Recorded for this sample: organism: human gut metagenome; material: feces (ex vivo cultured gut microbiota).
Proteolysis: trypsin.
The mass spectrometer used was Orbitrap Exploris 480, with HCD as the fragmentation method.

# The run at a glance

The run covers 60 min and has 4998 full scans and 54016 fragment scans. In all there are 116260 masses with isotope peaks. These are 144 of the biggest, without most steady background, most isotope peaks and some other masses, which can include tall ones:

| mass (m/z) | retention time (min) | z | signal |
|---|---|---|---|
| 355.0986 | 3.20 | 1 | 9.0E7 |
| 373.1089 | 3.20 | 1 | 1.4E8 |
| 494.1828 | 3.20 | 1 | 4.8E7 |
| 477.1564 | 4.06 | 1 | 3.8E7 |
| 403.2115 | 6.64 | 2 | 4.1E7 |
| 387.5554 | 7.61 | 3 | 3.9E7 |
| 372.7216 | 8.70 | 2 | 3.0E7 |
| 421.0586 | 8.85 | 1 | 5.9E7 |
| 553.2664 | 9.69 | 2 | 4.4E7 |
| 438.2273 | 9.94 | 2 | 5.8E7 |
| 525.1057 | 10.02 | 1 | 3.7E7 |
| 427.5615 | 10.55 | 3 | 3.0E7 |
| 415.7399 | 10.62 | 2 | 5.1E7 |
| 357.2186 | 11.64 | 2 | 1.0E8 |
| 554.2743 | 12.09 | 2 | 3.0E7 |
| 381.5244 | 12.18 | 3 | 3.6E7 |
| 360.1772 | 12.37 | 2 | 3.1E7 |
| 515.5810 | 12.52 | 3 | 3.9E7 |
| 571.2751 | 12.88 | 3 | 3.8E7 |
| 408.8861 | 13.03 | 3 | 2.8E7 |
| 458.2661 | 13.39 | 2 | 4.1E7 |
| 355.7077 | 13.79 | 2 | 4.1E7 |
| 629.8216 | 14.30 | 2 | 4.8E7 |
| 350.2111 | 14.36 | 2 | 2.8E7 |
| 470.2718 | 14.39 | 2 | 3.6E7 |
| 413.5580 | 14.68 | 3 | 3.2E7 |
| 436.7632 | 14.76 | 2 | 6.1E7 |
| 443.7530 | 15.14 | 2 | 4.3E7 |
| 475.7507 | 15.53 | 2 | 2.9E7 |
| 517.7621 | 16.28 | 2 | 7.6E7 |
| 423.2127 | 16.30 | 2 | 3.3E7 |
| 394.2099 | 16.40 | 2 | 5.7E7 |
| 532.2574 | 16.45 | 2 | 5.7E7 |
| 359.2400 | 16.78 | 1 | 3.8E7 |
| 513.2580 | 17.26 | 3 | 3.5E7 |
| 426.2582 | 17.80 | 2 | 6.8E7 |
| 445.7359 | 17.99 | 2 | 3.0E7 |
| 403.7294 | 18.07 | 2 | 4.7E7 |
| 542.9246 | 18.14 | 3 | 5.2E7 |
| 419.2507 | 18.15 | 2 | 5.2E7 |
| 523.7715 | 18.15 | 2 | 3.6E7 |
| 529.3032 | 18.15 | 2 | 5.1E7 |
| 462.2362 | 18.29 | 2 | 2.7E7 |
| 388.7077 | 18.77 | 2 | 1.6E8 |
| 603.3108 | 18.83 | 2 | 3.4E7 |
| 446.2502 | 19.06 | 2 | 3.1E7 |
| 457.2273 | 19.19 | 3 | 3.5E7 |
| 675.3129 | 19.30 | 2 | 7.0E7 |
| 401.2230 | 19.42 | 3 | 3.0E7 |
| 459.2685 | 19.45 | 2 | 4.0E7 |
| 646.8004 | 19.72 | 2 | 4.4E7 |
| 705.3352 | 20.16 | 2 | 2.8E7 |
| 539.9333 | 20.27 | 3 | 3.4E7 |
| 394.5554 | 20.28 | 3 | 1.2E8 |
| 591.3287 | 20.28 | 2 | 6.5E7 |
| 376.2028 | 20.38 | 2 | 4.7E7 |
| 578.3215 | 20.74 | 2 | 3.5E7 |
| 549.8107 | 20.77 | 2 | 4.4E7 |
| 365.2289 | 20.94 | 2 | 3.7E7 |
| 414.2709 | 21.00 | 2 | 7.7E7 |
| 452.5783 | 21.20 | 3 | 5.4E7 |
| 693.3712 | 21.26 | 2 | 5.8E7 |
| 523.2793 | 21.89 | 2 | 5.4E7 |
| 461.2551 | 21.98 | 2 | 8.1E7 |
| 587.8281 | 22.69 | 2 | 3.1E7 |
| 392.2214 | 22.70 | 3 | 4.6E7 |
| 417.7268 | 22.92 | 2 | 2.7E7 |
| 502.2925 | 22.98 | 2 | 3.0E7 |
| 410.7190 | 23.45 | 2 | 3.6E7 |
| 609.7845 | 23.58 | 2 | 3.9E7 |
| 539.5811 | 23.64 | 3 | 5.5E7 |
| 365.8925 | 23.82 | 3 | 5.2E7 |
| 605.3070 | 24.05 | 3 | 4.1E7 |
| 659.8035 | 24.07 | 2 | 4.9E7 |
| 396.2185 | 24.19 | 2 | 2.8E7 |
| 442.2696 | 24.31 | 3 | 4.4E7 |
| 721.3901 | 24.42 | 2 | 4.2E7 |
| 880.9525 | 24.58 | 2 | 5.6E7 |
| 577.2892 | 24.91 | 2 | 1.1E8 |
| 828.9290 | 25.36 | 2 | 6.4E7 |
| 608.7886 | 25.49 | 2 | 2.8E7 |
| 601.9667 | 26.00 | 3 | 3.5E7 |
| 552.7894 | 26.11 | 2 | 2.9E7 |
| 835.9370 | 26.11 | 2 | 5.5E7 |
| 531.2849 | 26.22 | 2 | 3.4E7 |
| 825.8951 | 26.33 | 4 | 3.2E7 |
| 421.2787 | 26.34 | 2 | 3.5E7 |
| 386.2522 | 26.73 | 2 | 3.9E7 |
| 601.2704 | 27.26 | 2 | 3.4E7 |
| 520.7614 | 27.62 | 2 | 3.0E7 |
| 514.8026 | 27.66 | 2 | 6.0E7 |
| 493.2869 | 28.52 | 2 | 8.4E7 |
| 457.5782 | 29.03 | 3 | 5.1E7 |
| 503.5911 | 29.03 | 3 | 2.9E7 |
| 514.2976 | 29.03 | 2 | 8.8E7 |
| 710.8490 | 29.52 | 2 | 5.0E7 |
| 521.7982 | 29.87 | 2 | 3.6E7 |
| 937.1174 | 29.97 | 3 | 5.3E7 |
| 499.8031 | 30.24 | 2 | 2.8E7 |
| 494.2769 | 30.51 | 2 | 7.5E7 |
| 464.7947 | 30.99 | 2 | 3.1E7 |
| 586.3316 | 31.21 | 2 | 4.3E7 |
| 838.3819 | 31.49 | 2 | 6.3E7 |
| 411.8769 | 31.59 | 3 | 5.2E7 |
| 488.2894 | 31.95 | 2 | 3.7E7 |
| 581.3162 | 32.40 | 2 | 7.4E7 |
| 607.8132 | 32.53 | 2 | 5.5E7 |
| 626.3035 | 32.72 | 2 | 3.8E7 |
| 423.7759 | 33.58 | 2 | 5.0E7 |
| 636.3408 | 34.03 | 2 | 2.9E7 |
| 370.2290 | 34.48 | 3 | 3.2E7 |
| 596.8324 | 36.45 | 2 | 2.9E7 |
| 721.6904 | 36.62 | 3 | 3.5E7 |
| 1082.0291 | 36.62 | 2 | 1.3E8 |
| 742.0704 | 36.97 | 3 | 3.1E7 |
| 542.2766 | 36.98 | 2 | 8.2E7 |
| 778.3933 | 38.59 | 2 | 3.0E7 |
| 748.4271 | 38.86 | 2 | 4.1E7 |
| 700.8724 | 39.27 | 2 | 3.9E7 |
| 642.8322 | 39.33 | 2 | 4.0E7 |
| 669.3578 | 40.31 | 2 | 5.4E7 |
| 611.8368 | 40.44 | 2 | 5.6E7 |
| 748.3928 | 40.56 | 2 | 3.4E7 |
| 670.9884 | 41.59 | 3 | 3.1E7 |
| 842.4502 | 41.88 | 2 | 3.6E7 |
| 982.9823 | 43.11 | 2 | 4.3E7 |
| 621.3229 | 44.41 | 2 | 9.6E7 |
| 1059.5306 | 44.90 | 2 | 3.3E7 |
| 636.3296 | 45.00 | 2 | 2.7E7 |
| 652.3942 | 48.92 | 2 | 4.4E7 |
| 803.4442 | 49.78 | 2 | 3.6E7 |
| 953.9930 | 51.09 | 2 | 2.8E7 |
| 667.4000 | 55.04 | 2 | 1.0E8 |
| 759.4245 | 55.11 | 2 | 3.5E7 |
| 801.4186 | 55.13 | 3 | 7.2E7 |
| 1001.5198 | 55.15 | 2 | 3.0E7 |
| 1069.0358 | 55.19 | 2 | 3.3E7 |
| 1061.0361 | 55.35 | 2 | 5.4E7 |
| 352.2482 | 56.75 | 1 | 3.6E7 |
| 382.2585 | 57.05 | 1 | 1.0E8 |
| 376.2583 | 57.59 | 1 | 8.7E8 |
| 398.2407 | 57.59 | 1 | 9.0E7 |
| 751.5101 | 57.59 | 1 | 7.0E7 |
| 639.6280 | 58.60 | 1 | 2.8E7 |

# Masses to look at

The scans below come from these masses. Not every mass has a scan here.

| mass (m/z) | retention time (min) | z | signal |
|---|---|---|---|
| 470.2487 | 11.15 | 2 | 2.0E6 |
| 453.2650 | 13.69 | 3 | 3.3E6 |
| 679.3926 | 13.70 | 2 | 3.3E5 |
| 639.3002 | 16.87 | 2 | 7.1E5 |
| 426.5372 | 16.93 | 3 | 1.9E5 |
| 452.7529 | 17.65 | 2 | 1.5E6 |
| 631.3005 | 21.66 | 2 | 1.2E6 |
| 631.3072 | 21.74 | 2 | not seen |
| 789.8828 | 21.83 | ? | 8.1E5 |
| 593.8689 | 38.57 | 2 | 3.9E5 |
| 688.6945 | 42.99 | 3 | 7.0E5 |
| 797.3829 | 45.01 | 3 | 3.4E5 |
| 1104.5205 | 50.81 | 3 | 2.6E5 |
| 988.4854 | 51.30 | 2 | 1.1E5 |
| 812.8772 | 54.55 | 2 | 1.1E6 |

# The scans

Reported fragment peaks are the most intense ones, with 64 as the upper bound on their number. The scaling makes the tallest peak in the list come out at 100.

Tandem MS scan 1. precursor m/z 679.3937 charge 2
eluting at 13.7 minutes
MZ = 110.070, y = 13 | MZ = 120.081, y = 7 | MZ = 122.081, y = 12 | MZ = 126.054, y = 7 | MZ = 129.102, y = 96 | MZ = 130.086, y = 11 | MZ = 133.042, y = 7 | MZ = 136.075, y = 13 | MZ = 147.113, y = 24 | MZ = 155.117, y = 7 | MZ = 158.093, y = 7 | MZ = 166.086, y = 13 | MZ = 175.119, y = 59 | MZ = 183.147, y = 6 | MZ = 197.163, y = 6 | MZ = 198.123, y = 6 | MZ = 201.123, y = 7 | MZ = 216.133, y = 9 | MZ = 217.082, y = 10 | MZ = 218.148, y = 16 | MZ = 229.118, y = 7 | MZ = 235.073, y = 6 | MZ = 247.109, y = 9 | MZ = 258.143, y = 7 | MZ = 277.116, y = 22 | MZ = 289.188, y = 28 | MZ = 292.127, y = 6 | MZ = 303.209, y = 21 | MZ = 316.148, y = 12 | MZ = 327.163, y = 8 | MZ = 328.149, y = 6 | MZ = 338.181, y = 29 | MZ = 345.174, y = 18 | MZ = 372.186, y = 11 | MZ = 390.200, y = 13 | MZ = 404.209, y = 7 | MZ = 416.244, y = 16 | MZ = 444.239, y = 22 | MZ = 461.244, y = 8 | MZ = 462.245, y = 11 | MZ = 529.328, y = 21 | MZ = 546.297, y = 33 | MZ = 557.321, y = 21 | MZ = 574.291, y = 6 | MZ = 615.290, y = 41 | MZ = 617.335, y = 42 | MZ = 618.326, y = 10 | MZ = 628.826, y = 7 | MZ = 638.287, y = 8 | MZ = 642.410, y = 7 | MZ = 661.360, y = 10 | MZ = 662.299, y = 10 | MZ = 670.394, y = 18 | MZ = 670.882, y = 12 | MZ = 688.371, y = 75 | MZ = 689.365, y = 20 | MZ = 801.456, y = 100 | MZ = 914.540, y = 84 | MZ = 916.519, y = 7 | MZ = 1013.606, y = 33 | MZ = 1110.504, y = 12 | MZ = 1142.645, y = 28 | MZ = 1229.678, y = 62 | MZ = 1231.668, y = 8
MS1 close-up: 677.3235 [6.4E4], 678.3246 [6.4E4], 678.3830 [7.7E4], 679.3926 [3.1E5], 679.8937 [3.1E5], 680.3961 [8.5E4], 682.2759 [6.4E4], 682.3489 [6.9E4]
Sequence: KSEVILAAGGEKR, 99%
Ion assignments: 175.12 -> y1+ | 303.21 -> y2+ | 546.30 -> y5+ | 617.34 -> y6+ | 688.37 -> y7+ | 801.46 -> y8+ | 914.54 -> y9+ | 1013.61 -> y10+ | 1142.65 -> y11+ | 1229.68 -> y12+ | 216.13 -> b2+ | 345.17 -> b3+ | 444.24 -> b4+ | 557.32 -> b5+ | 158.09 -> y1-NH3+ | 198.12 -> b2-H2O+ | 327.16 -> b3-H2O+ | 328.15 -> b3-NH3+ | 529.33 -> a5+ | 670.39 -> parent-H2O++ | 670.88 -> parent-NH3++ | 201.12 -> int EV-CO | 217.08 -> int SE | 229.12 -> int EV | 258.14 -> int EK | 316.15 -> int SEV | 372.19 -> int GGEK

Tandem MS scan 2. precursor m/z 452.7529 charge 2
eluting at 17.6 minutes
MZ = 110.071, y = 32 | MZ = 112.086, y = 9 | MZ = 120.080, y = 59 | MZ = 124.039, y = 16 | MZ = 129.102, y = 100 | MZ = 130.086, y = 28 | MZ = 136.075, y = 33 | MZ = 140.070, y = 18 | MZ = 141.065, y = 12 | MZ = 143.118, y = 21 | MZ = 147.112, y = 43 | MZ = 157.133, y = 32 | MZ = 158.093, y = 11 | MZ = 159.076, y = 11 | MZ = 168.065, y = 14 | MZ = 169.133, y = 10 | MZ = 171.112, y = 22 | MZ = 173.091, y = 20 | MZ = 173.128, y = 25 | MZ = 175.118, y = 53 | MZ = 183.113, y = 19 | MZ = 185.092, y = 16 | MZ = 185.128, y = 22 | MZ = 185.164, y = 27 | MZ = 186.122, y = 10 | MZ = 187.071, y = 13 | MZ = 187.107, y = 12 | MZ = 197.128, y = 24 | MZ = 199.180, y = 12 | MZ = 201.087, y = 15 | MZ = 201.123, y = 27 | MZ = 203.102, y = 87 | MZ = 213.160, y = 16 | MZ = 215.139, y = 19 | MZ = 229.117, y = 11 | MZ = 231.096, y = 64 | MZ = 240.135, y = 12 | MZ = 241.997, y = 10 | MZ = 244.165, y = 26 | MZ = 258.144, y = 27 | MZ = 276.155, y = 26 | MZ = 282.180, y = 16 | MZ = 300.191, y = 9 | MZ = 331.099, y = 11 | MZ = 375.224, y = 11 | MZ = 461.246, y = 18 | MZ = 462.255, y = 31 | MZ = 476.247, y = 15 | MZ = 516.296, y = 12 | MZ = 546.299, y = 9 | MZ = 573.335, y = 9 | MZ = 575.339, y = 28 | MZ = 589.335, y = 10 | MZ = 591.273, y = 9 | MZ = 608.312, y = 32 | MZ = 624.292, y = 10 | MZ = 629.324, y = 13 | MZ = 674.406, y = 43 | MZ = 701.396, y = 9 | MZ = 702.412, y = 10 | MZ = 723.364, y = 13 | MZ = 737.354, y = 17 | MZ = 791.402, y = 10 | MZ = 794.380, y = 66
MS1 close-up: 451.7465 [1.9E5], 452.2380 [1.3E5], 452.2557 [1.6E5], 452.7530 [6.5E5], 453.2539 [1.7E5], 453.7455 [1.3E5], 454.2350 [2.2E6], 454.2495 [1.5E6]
Sequence: TEVLSVEK, 99%
Ion assignments: 147.11 -> y1+ | 276.16 -> y2+ | 375.22 -> y3+ | 462.26 -> y4+ | 575.34 -> y5+ | 674.41 -> y6+ | 231.10 -> b2+ | 129.10 -> y1-H2O+ | 130.09 -> y1-NH3+ | 258.14 -> y2-H2O+ | 203.10 -> a2+ | 282.18 -> int VLS-H2O | 300.19 -> int VLS

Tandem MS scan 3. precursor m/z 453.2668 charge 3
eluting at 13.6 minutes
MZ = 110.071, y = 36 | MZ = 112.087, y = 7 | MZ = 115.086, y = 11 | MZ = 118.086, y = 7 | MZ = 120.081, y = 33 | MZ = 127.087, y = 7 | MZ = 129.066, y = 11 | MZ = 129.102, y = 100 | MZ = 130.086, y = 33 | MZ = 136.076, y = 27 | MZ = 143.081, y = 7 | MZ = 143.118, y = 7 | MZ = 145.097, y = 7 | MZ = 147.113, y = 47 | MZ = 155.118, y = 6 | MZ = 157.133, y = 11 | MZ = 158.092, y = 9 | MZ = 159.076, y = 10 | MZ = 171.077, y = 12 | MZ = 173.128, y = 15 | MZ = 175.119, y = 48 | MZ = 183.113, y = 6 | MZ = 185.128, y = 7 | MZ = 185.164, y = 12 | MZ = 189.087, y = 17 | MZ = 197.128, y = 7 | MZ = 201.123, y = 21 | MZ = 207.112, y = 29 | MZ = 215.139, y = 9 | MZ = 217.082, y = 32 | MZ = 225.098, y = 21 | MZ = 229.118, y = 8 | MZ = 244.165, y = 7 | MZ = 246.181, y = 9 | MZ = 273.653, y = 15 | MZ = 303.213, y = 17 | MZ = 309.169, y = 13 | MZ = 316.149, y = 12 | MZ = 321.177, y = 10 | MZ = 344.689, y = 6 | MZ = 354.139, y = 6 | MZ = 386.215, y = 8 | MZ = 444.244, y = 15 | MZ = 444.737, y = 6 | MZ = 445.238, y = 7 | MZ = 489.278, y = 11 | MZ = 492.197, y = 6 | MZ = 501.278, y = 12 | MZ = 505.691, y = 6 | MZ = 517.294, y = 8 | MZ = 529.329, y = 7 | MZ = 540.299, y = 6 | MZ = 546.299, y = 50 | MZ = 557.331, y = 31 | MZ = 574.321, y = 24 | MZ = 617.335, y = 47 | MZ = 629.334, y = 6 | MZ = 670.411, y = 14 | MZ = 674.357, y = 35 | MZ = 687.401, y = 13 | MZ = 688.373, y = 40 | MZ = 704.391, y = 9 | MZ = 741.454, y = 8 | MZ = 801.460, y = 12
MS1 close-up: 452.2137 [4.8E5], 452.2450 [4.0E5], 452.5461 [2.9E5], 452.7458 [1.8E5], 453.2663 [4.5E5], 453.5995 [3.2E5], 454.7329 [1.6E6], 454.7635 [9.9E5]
Same neutral mass as scan 1, at another charge and at about the same time. Recurring here: that scan's b4+, b5+, y1+, y2+, y5+, y6+, y7+ and y8+.
Sequence: KSEVILAAGGEKR, 99%
Ion assignments: 175.12 -> y1+ | 303.21 -> y2+ | 489.28 -> y4+ | 546.30 -> y5+ | 273.65 -> y5++ | 617.34 -> y6+ | 309.17 -> y6++ | 688.37 -> y7+ | 344.69 -> y7++ | 801.46 -> y8+ | 444.24 -> b4+ | 557.33 -> b5+ | 670.41 -> b6+ | 741.45 -> b7+ | 158.09 -> y1-NH3+ | 540.30 -> b5-NH3+ | 316.15 -> int SEV | 112.09 -> R-NH3 immonium

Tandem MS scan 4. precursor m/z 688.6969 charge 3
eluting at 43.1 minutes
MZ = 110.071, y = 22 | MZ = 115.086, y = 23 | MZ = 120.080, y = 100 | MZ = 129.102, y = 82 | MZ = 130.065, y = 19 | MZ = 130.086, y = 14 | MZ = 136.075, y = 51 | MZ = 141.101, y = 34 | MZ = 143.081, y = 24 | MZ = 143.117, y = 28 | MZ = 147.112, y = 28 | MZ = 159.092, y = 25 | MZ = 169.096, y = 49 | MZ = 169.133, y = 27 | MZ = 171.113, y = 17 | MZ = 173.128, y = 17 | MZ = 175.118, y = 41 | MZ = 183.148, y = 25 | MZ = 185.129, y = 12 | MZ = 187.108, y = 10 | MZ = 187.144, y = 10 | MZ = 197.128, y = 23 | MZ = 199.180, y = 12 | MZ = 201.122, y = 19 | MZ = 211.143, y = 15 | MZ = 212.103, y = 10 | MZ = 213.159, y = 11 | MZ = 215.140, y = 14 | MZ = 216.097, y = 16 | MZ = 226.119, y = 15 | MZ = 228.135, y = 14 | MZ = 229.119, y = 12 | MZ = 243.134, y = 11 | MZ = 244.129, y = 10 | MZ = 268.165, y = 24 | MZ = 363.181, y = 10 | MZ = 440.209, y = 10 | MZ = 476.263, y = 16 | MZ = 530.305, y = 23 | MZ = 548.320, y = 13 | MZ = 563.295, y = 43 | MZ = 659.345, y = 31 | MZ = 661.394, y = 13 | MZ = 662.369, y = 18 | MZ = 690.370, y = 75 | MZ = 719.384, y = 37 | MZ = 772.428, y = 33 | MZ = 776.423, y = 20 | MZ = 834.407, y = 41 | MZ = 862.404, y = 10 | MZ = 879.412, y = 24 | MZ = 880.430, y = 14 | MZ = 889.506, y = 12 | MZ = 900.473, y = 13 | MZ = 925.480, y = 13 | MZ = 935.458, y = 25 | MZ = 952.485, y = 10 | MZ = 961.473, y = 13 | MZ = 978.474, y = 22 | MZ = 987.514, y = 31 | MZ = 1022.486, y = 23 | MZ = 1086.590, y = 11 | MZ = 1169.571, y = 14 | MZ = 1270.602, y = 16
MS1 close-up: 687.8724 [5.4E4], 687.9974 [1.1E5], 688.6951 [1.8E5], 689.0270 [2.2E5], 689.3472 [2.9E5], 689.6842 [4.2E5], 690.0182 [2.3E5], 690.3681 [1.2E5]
Sequence: QWAHGADLVVSQLEAQGVR, 90%
Ion assignments: 175.12 -> y1+ | 530.31 -> y5+ | 659.35 -> y6+ | 772.43 -> y7+ | 900.47 -> y8+ | 987.51 -> y9+ | 1086.59 -> y10+ | 879.41 -> b8+ | 440.21 -> b8++ | 978.47 -> b9+ | 110.07 -> H immonium | 159.09 -> W immonium

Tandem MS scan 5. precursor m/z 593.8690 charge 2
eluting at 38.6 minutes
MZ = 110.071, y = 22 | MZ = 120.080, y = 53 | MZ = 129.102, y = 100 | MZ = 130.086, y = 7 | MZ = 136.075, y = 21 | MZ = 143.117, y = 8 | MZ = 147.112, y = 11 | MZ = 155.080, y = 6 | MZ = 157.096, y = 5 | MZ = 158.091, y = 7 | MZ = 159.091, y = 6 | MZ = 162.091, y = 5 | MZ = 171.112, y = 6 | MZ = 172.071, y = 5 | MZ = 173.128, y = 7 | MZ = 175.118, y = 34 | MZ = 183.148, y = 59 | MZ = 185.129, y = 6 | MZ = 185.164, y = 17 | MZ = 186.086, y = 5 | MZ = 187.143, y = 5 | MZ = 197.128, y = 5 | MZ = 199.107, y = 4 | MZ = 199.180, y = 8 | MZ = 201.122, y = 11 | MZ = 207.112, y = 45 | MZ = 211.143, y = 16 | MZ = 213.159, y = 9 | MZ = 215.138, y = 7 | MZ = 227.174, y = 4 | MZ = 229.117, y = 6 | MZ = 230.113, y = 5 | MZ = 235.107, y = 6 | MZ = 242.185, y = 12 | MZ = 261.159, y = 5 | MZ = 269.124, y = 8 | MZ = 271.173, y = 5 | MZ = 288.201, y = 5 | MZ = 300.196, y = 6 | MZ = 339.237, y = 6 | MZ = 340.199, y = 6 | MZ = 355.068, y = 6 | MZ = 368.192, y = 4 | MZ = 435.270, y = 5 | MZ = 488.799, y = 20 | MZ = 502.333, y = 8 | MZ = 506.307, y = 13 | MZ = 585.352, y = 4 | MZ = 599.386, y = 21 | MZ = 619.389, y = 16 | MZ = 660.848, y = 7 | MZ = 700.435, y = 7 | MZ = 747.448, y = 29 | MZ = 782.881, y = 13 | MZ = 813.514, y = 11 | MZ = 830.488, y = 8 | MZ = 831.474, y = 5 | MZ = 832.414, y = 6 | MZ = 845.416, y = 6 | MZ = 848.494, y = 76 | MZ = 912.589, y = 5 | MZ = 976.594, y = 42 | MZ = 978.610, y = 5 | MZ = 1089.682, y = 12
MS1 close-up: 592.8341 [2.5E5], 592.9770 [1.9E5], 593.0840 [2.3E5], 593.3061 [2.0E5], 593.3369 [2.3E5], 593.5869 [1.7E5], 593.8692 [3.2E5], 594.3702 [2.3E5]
Sequence: PLKTQIAFIR, 99%
Ion assignments: 175.12 -> y1+ | 288.20 -> y2+ | 435.27 -> y3+ | 506.31 -> y4+ | 619.39 -> y5+ | 747.45 -> y6+ | 848.49 -> y7+ | 976.59 -> y8+ | 488.80 -> y8++ | 1089.68 -> y9+ | 211.14 -> b2+ | 339.24 -> b3+ | 158.09 -> y1-NH3+ | 271.17 -> y2-NH3+ | 830.49 -> y7-H2O+ | 831.47 -> y7-NH3+ | 183.15 -> a2+ | 585.35 -> parent-NH3++ | 185.13 -> int IA | 230.11 -> int TQ | 242.19 -> int LK | 261.16 -> int FI | 120.08 -> F immonium

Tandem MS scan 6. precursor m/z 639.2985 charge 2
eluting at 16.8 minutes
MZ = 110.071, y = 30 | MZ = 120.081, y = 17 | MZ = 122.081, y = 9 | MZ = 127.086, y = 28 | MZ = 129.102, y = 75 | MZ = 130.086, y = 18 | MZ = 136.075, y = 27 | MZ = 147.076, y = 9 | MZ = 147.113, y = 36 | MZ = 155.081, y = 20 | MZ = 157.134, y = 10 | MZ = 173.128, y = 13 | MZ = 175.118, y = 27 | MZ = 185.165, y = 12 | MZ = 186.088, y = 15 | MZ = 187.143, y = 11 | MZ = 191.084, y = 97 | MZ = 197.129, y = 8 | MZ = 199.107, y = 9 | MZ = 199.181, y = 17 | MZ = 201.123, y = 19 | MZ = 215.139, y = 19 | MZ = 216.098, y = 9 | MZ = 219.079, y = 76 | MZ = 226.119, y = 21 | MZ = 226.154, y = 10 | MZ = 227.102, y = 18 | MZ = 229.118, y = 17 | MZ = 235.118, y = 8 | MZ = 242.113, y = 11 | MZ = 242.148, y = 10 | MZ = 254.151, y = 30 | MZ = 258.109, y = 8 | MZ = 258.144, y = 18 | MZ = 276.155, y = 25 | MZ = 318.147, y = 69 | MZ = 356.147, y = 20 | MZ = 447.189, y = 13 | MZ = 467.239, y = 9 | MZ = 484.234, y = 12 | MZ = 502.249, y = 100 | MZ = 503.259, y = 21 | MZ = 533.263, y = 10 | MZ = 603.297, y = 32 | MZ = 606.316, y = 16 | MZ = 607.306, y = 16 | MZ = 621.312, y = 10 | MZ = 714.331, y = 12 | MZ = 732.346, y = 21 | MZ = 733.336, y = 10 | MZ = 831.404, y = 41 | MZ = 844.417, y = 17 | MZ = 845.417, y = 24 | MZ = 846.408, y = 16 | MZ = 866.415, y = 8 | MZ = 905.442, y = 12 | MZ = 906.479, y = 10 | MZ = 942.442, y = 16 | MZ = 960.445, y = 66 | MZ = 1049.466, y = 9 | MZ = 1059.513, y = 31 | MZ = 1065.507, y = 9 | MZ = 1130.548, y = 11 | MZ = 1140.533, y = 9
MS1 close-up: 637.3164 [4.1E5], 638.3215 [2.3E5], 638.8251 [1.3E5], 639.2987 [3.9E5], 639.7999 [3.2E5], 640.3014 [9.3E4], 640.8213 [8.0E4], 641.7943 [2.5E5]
Sequence: M[Oxidation]AVEVETPEEK, 99%
Ion assignments: 147.11 -> y1+ | 276.16 -> y2+ | 502.25 -> y4+ | 603.30 -> y5+ | 732.35 -> y6+ | 831.40 -> y7+ | 960.45 -> y8+ | 1059.51 -> y9+ | 1130.55 -> y10+ | 219.08 -> b2+ | 318.15 -> b3+ | 447.19 -> b4+ | 129.10 -> y1-H2O+ | 130.09 -> y1-NH3+ | 258.14 -> y2-H2O+ | 484.23 -> y4-H2O+ | 714.33 -> y6-H2O+ | 942.44 -> y8-H2O+ | 155.08 -> b2-CH4SO+ | 254.15 -> b3-CH4SO+ | 191.08 -> a2+ | 199.11 -> int TP | 201.12 -> int VE-CO | 227.10 -> int PE | 229.12 -> int VE

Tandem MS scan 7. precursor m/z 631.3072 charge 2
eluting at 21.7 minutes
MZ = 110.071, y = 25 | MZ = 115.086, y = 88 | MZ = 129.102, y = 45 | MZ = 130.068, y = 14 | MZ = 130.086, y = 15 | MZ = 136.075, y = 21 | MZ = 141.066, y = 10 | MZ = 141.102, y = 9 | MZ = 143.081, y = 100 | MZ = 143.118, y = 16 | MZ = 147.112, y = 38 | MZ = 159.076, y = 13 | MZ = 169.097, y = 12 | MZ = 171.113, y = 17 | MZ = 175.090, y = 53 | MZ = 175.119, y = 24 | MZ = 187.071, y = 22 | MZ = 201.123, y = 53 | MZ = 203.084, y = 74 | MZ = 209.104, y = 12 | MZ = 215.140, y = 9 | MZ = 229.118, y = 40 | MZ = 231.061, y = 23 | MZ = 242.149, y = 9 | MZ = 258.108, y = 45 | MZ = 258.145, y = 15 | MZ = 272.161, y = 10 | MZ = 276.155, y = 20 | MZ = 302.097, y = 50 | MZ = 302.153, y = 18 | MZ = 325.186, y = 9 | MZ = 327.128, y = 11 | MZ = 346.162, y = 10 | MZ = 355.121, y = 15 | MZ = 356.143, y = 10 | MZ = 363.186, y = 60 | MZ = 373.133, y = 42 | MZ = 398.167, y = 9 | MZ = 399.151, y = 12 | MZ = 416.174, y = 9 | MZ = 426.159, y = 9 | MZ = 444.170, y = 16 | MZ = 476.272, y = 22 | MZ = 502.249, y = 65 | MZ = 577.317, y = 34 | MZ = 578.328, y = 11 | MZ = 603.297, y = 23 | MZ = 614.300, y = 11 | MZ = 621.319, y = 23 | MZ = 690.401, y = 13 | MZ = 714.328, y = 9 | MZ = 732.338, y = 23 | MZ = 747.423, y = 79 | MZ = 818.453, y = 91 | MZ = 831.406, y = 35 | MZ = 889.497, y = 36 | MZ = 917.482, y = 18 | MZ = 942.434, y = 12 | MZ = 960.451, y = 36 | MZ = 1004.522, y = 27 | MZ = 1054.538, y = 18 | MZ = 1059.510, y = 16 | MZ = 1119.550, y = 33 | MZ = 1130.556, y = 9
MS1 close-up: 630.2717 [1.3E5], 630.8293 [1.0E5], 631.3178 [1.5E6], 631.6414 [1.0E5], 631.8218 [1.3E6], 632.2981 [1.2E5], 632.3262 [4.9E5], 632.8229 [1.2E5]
Compared with scan 6, this peptide measures about 15.98 Da lighter. Shared peaks include that scan's y2+, y4+, y5+, y6+, y7+, y8+, y9+ and y10+.
Sequence: MAVEVETPEEK, 99%
Ion assignments: 147.11 -> y1+ | 276.16 -> y2+ | 502.25 -> y4+ | 603.30 -> y5+ | 732.34 -> y6+ | 831.41 -> y7+ | 960.45 -> y8+ | 1059.51 -> y9+ | 1130.56 -> y10+ | 203.08 -> b2+ | 302.15 -> b3+ | 129.10 -> y1-H2O+ | 130.09 -> y1-NH3+ | 258.15 -> y2-H2O+ | 714.33 -> y6-H2O+ | 942.43 -> y8-H2O+ | 175.09 -> a2+ | 356.14 -> int PEE

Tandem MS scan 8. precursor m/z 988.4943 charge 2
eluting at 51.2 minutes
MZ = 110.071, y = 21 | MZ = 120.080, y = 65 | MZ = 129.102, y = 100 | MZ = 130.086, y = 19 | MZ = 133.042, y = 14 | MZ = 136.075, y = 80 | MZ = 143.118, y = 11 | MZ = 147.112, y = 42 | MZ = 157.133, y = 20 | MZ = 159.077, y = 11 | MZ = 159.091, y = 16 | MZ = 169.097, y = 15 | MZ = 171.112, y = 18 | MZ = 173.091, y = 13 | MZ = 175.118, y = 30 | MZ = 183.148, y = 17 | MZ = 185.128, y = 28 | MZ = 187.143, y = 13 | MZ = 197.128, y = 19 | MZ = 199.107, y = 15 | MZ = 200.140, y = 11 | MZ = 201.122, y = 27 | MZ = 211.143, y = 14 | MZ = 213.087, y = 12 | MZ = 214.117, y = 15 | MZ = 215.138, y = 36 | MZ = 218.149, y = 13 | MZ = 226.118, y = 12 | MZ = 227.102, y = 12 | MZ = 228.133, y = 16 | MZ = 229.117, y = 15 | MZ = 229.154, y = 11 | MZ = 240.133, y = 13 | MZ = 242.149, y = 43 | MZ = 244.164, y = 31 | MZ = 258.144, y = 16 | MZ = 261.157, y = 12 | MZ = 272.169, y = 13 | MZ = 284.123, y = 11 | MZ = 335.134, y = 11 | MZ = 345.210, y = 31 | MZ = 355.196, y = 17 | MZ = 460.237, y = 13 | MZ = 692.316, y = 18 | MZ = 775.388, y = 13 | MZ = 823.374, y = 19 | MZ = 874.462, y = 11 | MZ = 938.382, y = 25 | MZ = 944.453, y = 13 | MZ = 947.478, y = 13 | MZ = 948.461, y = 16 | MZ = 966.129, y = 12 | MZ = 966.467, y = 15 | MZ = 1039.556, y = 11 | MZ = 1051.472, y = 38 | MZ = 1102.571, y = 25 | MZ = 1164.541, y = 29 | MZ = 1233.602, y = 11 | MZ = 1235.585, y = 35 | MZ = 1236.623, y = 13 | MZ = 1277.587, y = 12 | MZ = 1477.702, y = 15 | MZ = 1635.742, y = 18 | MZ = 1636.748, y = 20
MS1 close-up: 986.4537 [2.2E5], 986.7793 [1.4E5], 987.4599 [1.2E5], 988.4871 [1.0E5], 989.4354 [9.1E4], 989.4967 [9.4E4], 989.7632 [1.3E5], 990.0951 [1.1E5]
Sequence: ALGVGTNQAILDMFGDEPK, 99%
Ion assignments: 147.11 -> y1+ | 244.16 -> y2+ | 692.32 -> y6+ | 823.37 -> y7+ | 938.38 -> y8+ | 1051.47 -> y9+ | 1164.54 -> y10+ | 1235.59 -> y11+ | 1477.70 -> y13+ | 1635.74 -> y15+ | 185.13 -> b2+ | 242.15 -> b3+ | 129.10 -> y1-H2O+ | 130.09 -> y1-NH3+ | 355.20 -> y3-H2O+ | 944.45 -> y18-NH3++ | 157.13 -> a2+ | 214.12 -> int GVG | 240.13 -> int VGT-H2O | 258.14 -> int VGT | 120.08 -> F immonium | 1636.75 -> y15+ M+1
Another precursor seems to contribute: GGDGNYGYNAATEEYGNMIDMGILDPTK (3+, m/z 989.43): 345.21 -> y3+ | 460.24 -> y4+ | 874.46 -> y8+ | 1102.57 -> y10+

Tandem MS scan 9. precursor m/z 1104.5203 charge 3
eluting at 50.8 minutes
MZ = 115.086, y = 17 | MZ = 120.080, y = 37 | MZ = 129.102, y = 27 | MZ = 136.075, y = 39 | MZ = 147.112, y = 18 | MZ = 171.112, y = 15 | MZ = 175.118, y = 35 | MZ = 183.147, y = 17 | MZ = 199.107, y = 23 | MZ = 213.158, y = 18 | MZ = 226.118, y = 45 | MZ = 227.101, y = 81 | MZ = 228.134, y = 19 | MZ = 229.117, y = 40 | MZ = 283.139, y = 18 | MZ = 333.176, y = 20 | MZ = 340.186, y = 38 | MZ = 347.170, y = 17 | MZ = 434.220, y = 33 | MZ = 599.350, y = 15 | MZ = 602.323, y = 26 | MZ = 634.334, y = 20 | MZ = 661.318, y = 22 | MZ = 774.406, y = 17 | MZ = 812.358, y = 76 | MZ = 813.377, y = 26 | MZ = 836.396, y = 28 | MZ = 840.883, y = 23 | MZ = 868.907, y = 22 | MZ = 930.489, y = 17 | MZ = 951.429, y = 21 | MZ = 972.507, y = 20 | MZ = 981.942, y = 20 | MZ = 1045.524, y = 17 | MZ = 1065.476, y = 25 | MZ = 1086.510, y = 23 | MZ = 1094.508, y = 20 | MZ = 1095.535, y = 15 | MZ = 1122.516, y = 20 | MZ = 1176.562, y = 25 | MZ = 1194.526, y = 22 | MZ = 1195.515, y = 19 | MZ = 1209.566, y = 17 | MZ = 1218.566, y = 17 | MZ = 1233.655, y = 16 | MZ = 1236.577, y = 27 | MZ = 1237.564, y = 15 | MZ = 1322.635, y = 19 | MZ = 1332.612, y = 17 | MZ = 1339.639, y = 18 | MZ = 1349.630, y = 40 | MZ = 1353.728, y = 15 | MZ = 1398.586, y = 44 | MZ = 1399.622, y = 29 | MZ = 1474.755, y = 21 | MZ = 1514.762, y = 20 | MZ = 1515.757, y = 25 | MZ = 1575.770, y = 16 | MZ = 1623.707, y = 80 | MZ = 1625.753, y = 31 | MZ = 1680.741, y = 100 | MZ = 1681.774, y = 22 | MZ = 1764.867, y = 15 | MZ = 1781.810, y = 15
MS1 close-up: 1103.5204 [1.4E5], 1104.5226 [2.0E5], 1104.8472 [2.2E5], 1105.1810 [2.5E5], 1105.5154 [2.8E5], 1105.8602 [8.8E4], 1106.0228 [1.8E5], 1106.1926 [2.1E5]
Sequence: AGLC[Carbamidomethyl]GFTTSNLNLPELPQGFENDSDTVTGEK, 90%
Ion assignments: 147.11 -> y1+ | 333.18 -> y3+ | 434.22 -> y4+ | 634.33 -> y6+ | 836.40 -> y8+ | 951.43 -> y9+ | 1065.48 -> y10+ | 1194.53 -> y11+ | 1398.59 -> y13+ | 1623.71 -> y15+ | 812.36 -> y15++ | 868.91 -> y16++ | 981.94 -> y18++ | 1095.54 -> y20++ | 1122.52 -> b11+ | 1236.58 -> b12+ | 1349.63 -> b13+ | 1575.77 -> b15+ | 129.10 -> y1-H2O+ | 1086.51 -> y20-H2O++ | 1218.57 -> b12-H2O+ | 1332.61 -> b13-NH3+ | 283.14 -> int PQG | 340.19 -> int LPE | 120.08 -> F immonium
Another precursor seems to contribute: VEVTTPEDYMGDVIGDINSR (2+, m/z 1105.52): 175.12 -> y1+ | 229.12 -> b2+ | 774.41 -> y7+ | 1045.52 -> y10+ | 1176.56 -> y11+ | 1680.74 -> y15+

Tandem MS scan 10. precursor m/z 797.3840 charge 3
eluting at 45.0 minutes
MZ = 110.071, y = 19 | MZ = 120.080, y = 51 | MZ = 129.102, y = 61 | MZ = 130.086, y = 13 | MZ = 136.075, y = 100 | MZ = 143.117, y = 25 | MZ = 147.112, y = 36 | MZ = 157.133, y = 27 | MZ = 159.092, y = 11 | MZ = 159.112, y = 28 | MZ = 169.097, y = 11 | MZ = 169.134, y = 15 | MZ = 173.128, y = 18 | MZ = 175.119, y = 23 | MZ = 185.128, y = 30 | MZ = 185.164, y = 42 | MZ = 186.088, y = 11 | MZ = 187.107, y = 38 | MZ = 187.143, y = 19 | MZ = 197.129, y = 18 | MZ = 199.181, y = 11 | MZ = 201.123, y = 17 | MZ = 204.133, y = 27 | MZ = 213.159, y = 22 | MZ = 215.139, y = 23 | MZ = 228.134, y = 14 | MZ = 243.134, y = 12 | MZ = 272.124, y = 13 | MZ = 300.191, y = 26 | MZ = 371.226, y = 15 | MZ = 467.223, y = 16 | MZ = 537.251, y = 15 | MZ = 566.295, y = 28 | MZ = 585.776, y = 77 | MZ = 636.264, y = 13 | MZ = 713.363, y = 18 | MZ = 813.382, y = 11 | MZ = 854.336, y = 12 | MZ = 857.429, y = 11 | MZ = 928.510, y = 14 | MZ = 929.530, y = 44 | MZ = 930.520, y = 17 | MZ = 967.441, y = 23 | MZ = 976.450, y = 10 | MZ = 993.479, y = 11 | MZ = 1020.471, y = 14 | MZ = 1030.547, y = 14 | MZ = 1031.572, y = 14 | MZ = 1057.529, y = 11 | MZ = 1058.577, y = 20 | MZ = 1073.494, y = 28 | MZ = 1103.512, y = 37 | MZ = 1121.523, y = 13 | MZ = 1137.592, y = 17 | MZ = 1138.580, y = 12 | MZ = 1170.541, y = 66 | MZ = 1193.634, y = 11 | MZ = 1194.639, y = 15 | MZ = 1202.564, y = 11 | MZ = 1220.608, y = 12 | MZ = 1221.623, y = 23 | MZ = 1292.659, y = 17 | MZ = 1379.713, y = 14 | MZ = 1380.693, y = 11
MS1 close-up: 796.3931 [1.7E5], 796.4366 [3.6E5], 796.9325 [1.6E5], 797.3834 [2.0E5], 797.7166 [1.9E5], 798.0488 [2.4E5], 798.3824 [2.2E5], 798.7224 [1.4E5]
Sequence: IDTHVFSGYTVPPYYDSMIGK, 98%
Ion assignments: 147.11 -> y1+ | 204.13 -> y2+ | 159.11 -> y3++ | 813.38 -> y7+ | 976.45 -> y8+ | 1073.49 -> y9+ | 537.25 -> y9++ | 1170.54 -> y10+ | 585.78 -> y10++ | 467.22 -> b4+ | 566.30 -> b5+ | 713.36 -> b6+ | 1020.47 -> b9+ | 1121.52 -> b10+ | 1220.61 -> b11+ | 129.10 -> y1-H2O+ | 130.09 -> y1-NH3+ | 187.11 -> y2-NH3+ | 300.19 -> y3-NH3+ | 1103.51 -> b10-H2O+ | 1202.56 -> b11-H2O+ | 201.12 -> a2+ | 169.13 -> int VP-CO | 197.13 -> int VP | 636.26 -> int PPYYD | 110.07 -> H immonium | 120.08 -> F immonium | 136.08 -> Y immonium

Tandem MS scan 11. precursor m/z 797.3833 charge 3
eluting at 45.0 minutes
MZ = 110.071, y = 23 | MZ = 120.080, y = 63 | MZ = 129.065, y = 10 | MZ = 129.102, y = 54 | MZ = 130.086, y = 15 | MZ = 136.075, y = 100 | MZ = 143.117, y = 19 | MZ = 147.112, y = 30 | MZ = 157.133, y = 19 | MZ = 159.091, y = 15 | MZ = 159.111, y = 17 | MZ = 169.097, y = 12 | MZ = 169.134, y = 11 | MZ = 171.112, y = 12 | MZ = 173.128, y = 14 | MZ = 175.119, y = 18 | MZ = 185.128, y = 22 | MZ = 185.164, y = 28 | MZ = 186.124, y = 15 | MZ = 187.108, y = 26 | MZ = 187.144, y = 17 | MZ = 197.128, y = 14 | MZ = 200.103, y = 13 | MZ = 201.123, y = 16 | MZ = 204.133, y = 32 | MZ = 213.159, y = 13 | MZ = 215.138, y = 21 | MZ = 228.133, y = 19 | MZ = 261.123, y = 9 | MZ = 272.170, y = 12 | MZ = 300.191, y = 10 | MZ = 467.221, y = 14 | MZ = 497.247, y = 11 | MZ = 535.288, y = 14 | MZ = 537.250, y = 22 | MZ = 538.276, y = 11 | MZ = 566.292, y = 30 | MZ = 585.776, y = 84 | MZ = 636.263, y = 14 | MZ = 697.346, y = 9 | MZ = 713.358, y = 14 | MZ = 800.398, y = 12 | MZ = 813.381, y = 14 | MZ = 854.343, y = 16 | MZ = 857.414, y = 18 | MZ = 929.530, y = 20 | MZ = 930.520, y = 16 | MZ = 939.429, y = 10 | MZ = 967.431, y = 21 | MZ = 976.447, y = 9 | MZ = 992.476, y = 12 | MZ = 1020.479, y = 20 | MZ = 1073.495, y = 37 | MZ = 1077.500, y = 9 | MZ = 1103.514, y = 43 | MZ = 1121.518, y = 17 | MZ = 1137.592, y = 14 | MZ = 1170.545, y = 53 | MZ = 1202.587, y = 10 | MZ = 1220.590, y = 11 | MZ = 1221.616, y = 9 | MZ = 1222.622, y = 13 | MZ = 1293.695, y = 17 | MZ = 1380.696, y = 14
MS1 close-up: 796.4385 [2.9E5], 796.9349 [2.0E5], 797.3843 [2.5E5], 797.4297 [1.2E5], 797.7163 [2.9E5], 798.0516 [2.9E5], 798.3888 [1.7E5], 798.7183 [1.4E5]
Same precursor as scan 10 and at about the same time. The peaks in common include that scan's y2+, y3++, y7+, y8+, y9+, y9++, y10+ and y10++.
Sequence: IDTHVFSGYTVPPYYDSMIGK, 99%
Ion assignments: 147.11 -> y1+ | 204.13 -> y2+ | 159.11 -> y3++ | 535.29 -> y5+ | 813.38 -> y7+ | 976.45 -> y8+ | 1073.50 -> y9+ | 537.25 -> y9++ | 1170.55 -> y10+ | 585.78 -> y10++ | 467.22 -> b4+ | 566.29 -> b5+ | 713.36 -> b6+ | 800.40 -> b7+ | 857.41 -> b8+ | 1020.48 -> b9+ | 1121.52 -> b10+ | 1220.59 -> b11+ | 129.10 -> y1-H2O+ | 130.09 -> y1-NH3+ | 186.12 -> y2-H2O+ | 187.11 -> y2-NH3+ | 300.19 -> y3-NH3+ | 1103.51 -> b10-H2O+ | 1202.59 -> b11-H2O+ | 201.12 -> a2+ | 992.48 -> a9+ | 143.12 -> int IG-CO | 169.13 -> int VP-CO | 171.11 -> int IG | 197.13 -> int VP | 261.12 -> int PY | 636.26 -> int PPYYD | 110.07 -> H immonium | 120.08 -> F immonium | 136.08 -> Y immonium

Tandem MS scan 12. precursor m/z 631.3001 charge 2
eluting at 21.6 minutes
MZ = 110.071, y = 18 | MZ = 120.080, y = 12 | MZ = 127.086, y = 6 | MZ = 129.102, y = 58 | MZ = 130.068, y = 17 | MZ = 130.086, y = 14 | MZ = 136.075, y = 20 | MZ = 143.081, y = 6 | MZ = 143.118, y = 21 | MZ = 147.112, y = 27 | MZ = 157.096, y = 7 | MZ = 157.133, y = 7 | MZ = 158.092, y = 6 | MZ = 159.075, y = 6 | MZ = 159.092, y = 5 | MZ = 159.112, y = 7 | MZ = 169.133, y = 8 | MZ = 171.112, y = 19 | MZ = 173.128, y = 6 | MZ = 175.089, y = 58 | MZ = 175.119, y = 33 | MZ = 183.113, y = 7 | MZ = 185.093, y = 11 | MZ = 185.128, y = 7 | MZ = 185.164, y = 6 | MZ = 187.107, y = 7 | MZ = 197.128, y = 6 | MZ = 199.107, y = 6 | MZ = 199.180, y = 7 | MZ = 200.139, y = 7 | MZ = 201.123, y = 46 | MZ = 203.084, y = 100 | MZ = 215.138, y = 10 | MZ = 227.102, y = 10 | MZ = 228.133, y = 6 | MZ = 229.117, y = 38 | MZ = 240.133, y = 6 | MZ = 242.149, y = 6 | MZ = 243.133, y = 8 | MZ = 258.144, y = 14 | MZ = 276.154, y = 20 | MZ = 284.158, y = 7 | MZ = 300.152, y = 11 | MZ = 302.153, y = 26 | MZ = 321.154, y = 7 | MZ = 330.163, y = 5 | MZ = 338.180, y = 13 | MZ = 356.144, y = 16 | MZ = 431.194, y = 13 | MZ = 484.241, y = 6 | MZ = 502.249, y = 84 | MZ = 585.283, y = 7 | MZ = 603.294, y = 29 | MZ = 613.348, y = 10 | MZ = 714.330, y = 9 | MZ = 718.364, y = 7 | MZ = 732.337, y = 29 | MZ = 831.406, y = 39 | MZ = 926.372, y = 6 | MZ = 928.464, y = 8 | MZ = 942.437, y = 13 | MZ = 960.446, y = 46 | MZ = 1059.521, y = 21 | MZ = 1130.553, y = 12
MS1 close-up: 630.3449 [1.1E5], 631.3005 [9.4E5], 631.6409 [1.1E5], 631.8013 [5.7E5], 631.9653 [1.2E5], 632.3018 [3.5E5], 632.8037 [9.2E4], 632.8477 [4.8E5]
Same precursor as scan 7 and at about the same time. Recurring here: scan 7's y2+, y4+, y5+, y6+, y7+, y8+, y9+ and y10+.
Sequence: MAVEVETPEEK, 99%
Ion assignments: 147.11 -> y1+ | 276.15 -> y2+ | 502.25 -> y4+ | 603.29 -> y5+ | 732.34 -> y6+ | 831.41 -> y7+ | 960.45 -> y8+ | 1059.52 -> y9+ | 1130.55 -> y10+ | 203.08 -> b2+ | 302.15 -> b3+ | 431.19 -> b4+ | 129.10 -> y1-H2O+ | 130.09 -> y1-NH3+ | 258.14 -> y2-H2O+ | 484.24 -> y4-H2O+ | 585.28 -> y5-H2O+ | 714.33 -> y6-H2O+ | 942.44 -> y8-H2O+ | 175.09 -> a2+ | 143.12 -> int AV-CO | 171.11 -> int AV | 199.11 -> int TP | 201.12 -> int VE-CO | 227.10 -> int PE | 229.12 -> int VE | 300.15 -> int AVE | 330.16 -> int VET | 356.14 -> int PEE

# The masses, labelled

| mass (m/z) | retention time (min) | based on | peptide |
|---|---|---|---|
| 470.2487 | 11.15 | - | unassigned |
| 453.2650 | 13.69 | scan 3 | KSEVILAAGGEKR |
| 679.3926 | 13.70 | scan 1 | KSEVILAAGGEKR |
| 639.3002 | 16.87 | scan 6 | M[Oxidation]AVEVETPEEK |
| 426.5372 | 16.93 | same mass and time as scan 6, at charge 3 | M[Oxidation]AVEVETPEEK |
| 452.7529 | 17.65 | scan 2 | TEVLSVEK |
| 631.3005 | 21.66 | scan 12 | MAVEVETPEEK |
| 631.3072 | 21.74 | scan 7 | MAVEVETPEEK |
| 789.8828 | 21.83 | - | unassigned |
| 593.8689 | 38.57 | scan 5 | PLKTQIAFIR |
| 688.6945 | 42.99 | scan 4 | QWAHGADLVVSQLEAQGVR |
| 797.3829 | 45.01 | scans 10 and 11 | IDTHVFSGYTVPPYYDSMIGK |
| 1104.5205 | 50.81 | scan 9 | AGLC[Carbamidomethyl]GFTTSNLNLPELPQGFENDSDTVTGEK |
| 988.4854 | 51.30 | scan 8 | ALGVGTNQAILDMFGDEPK |
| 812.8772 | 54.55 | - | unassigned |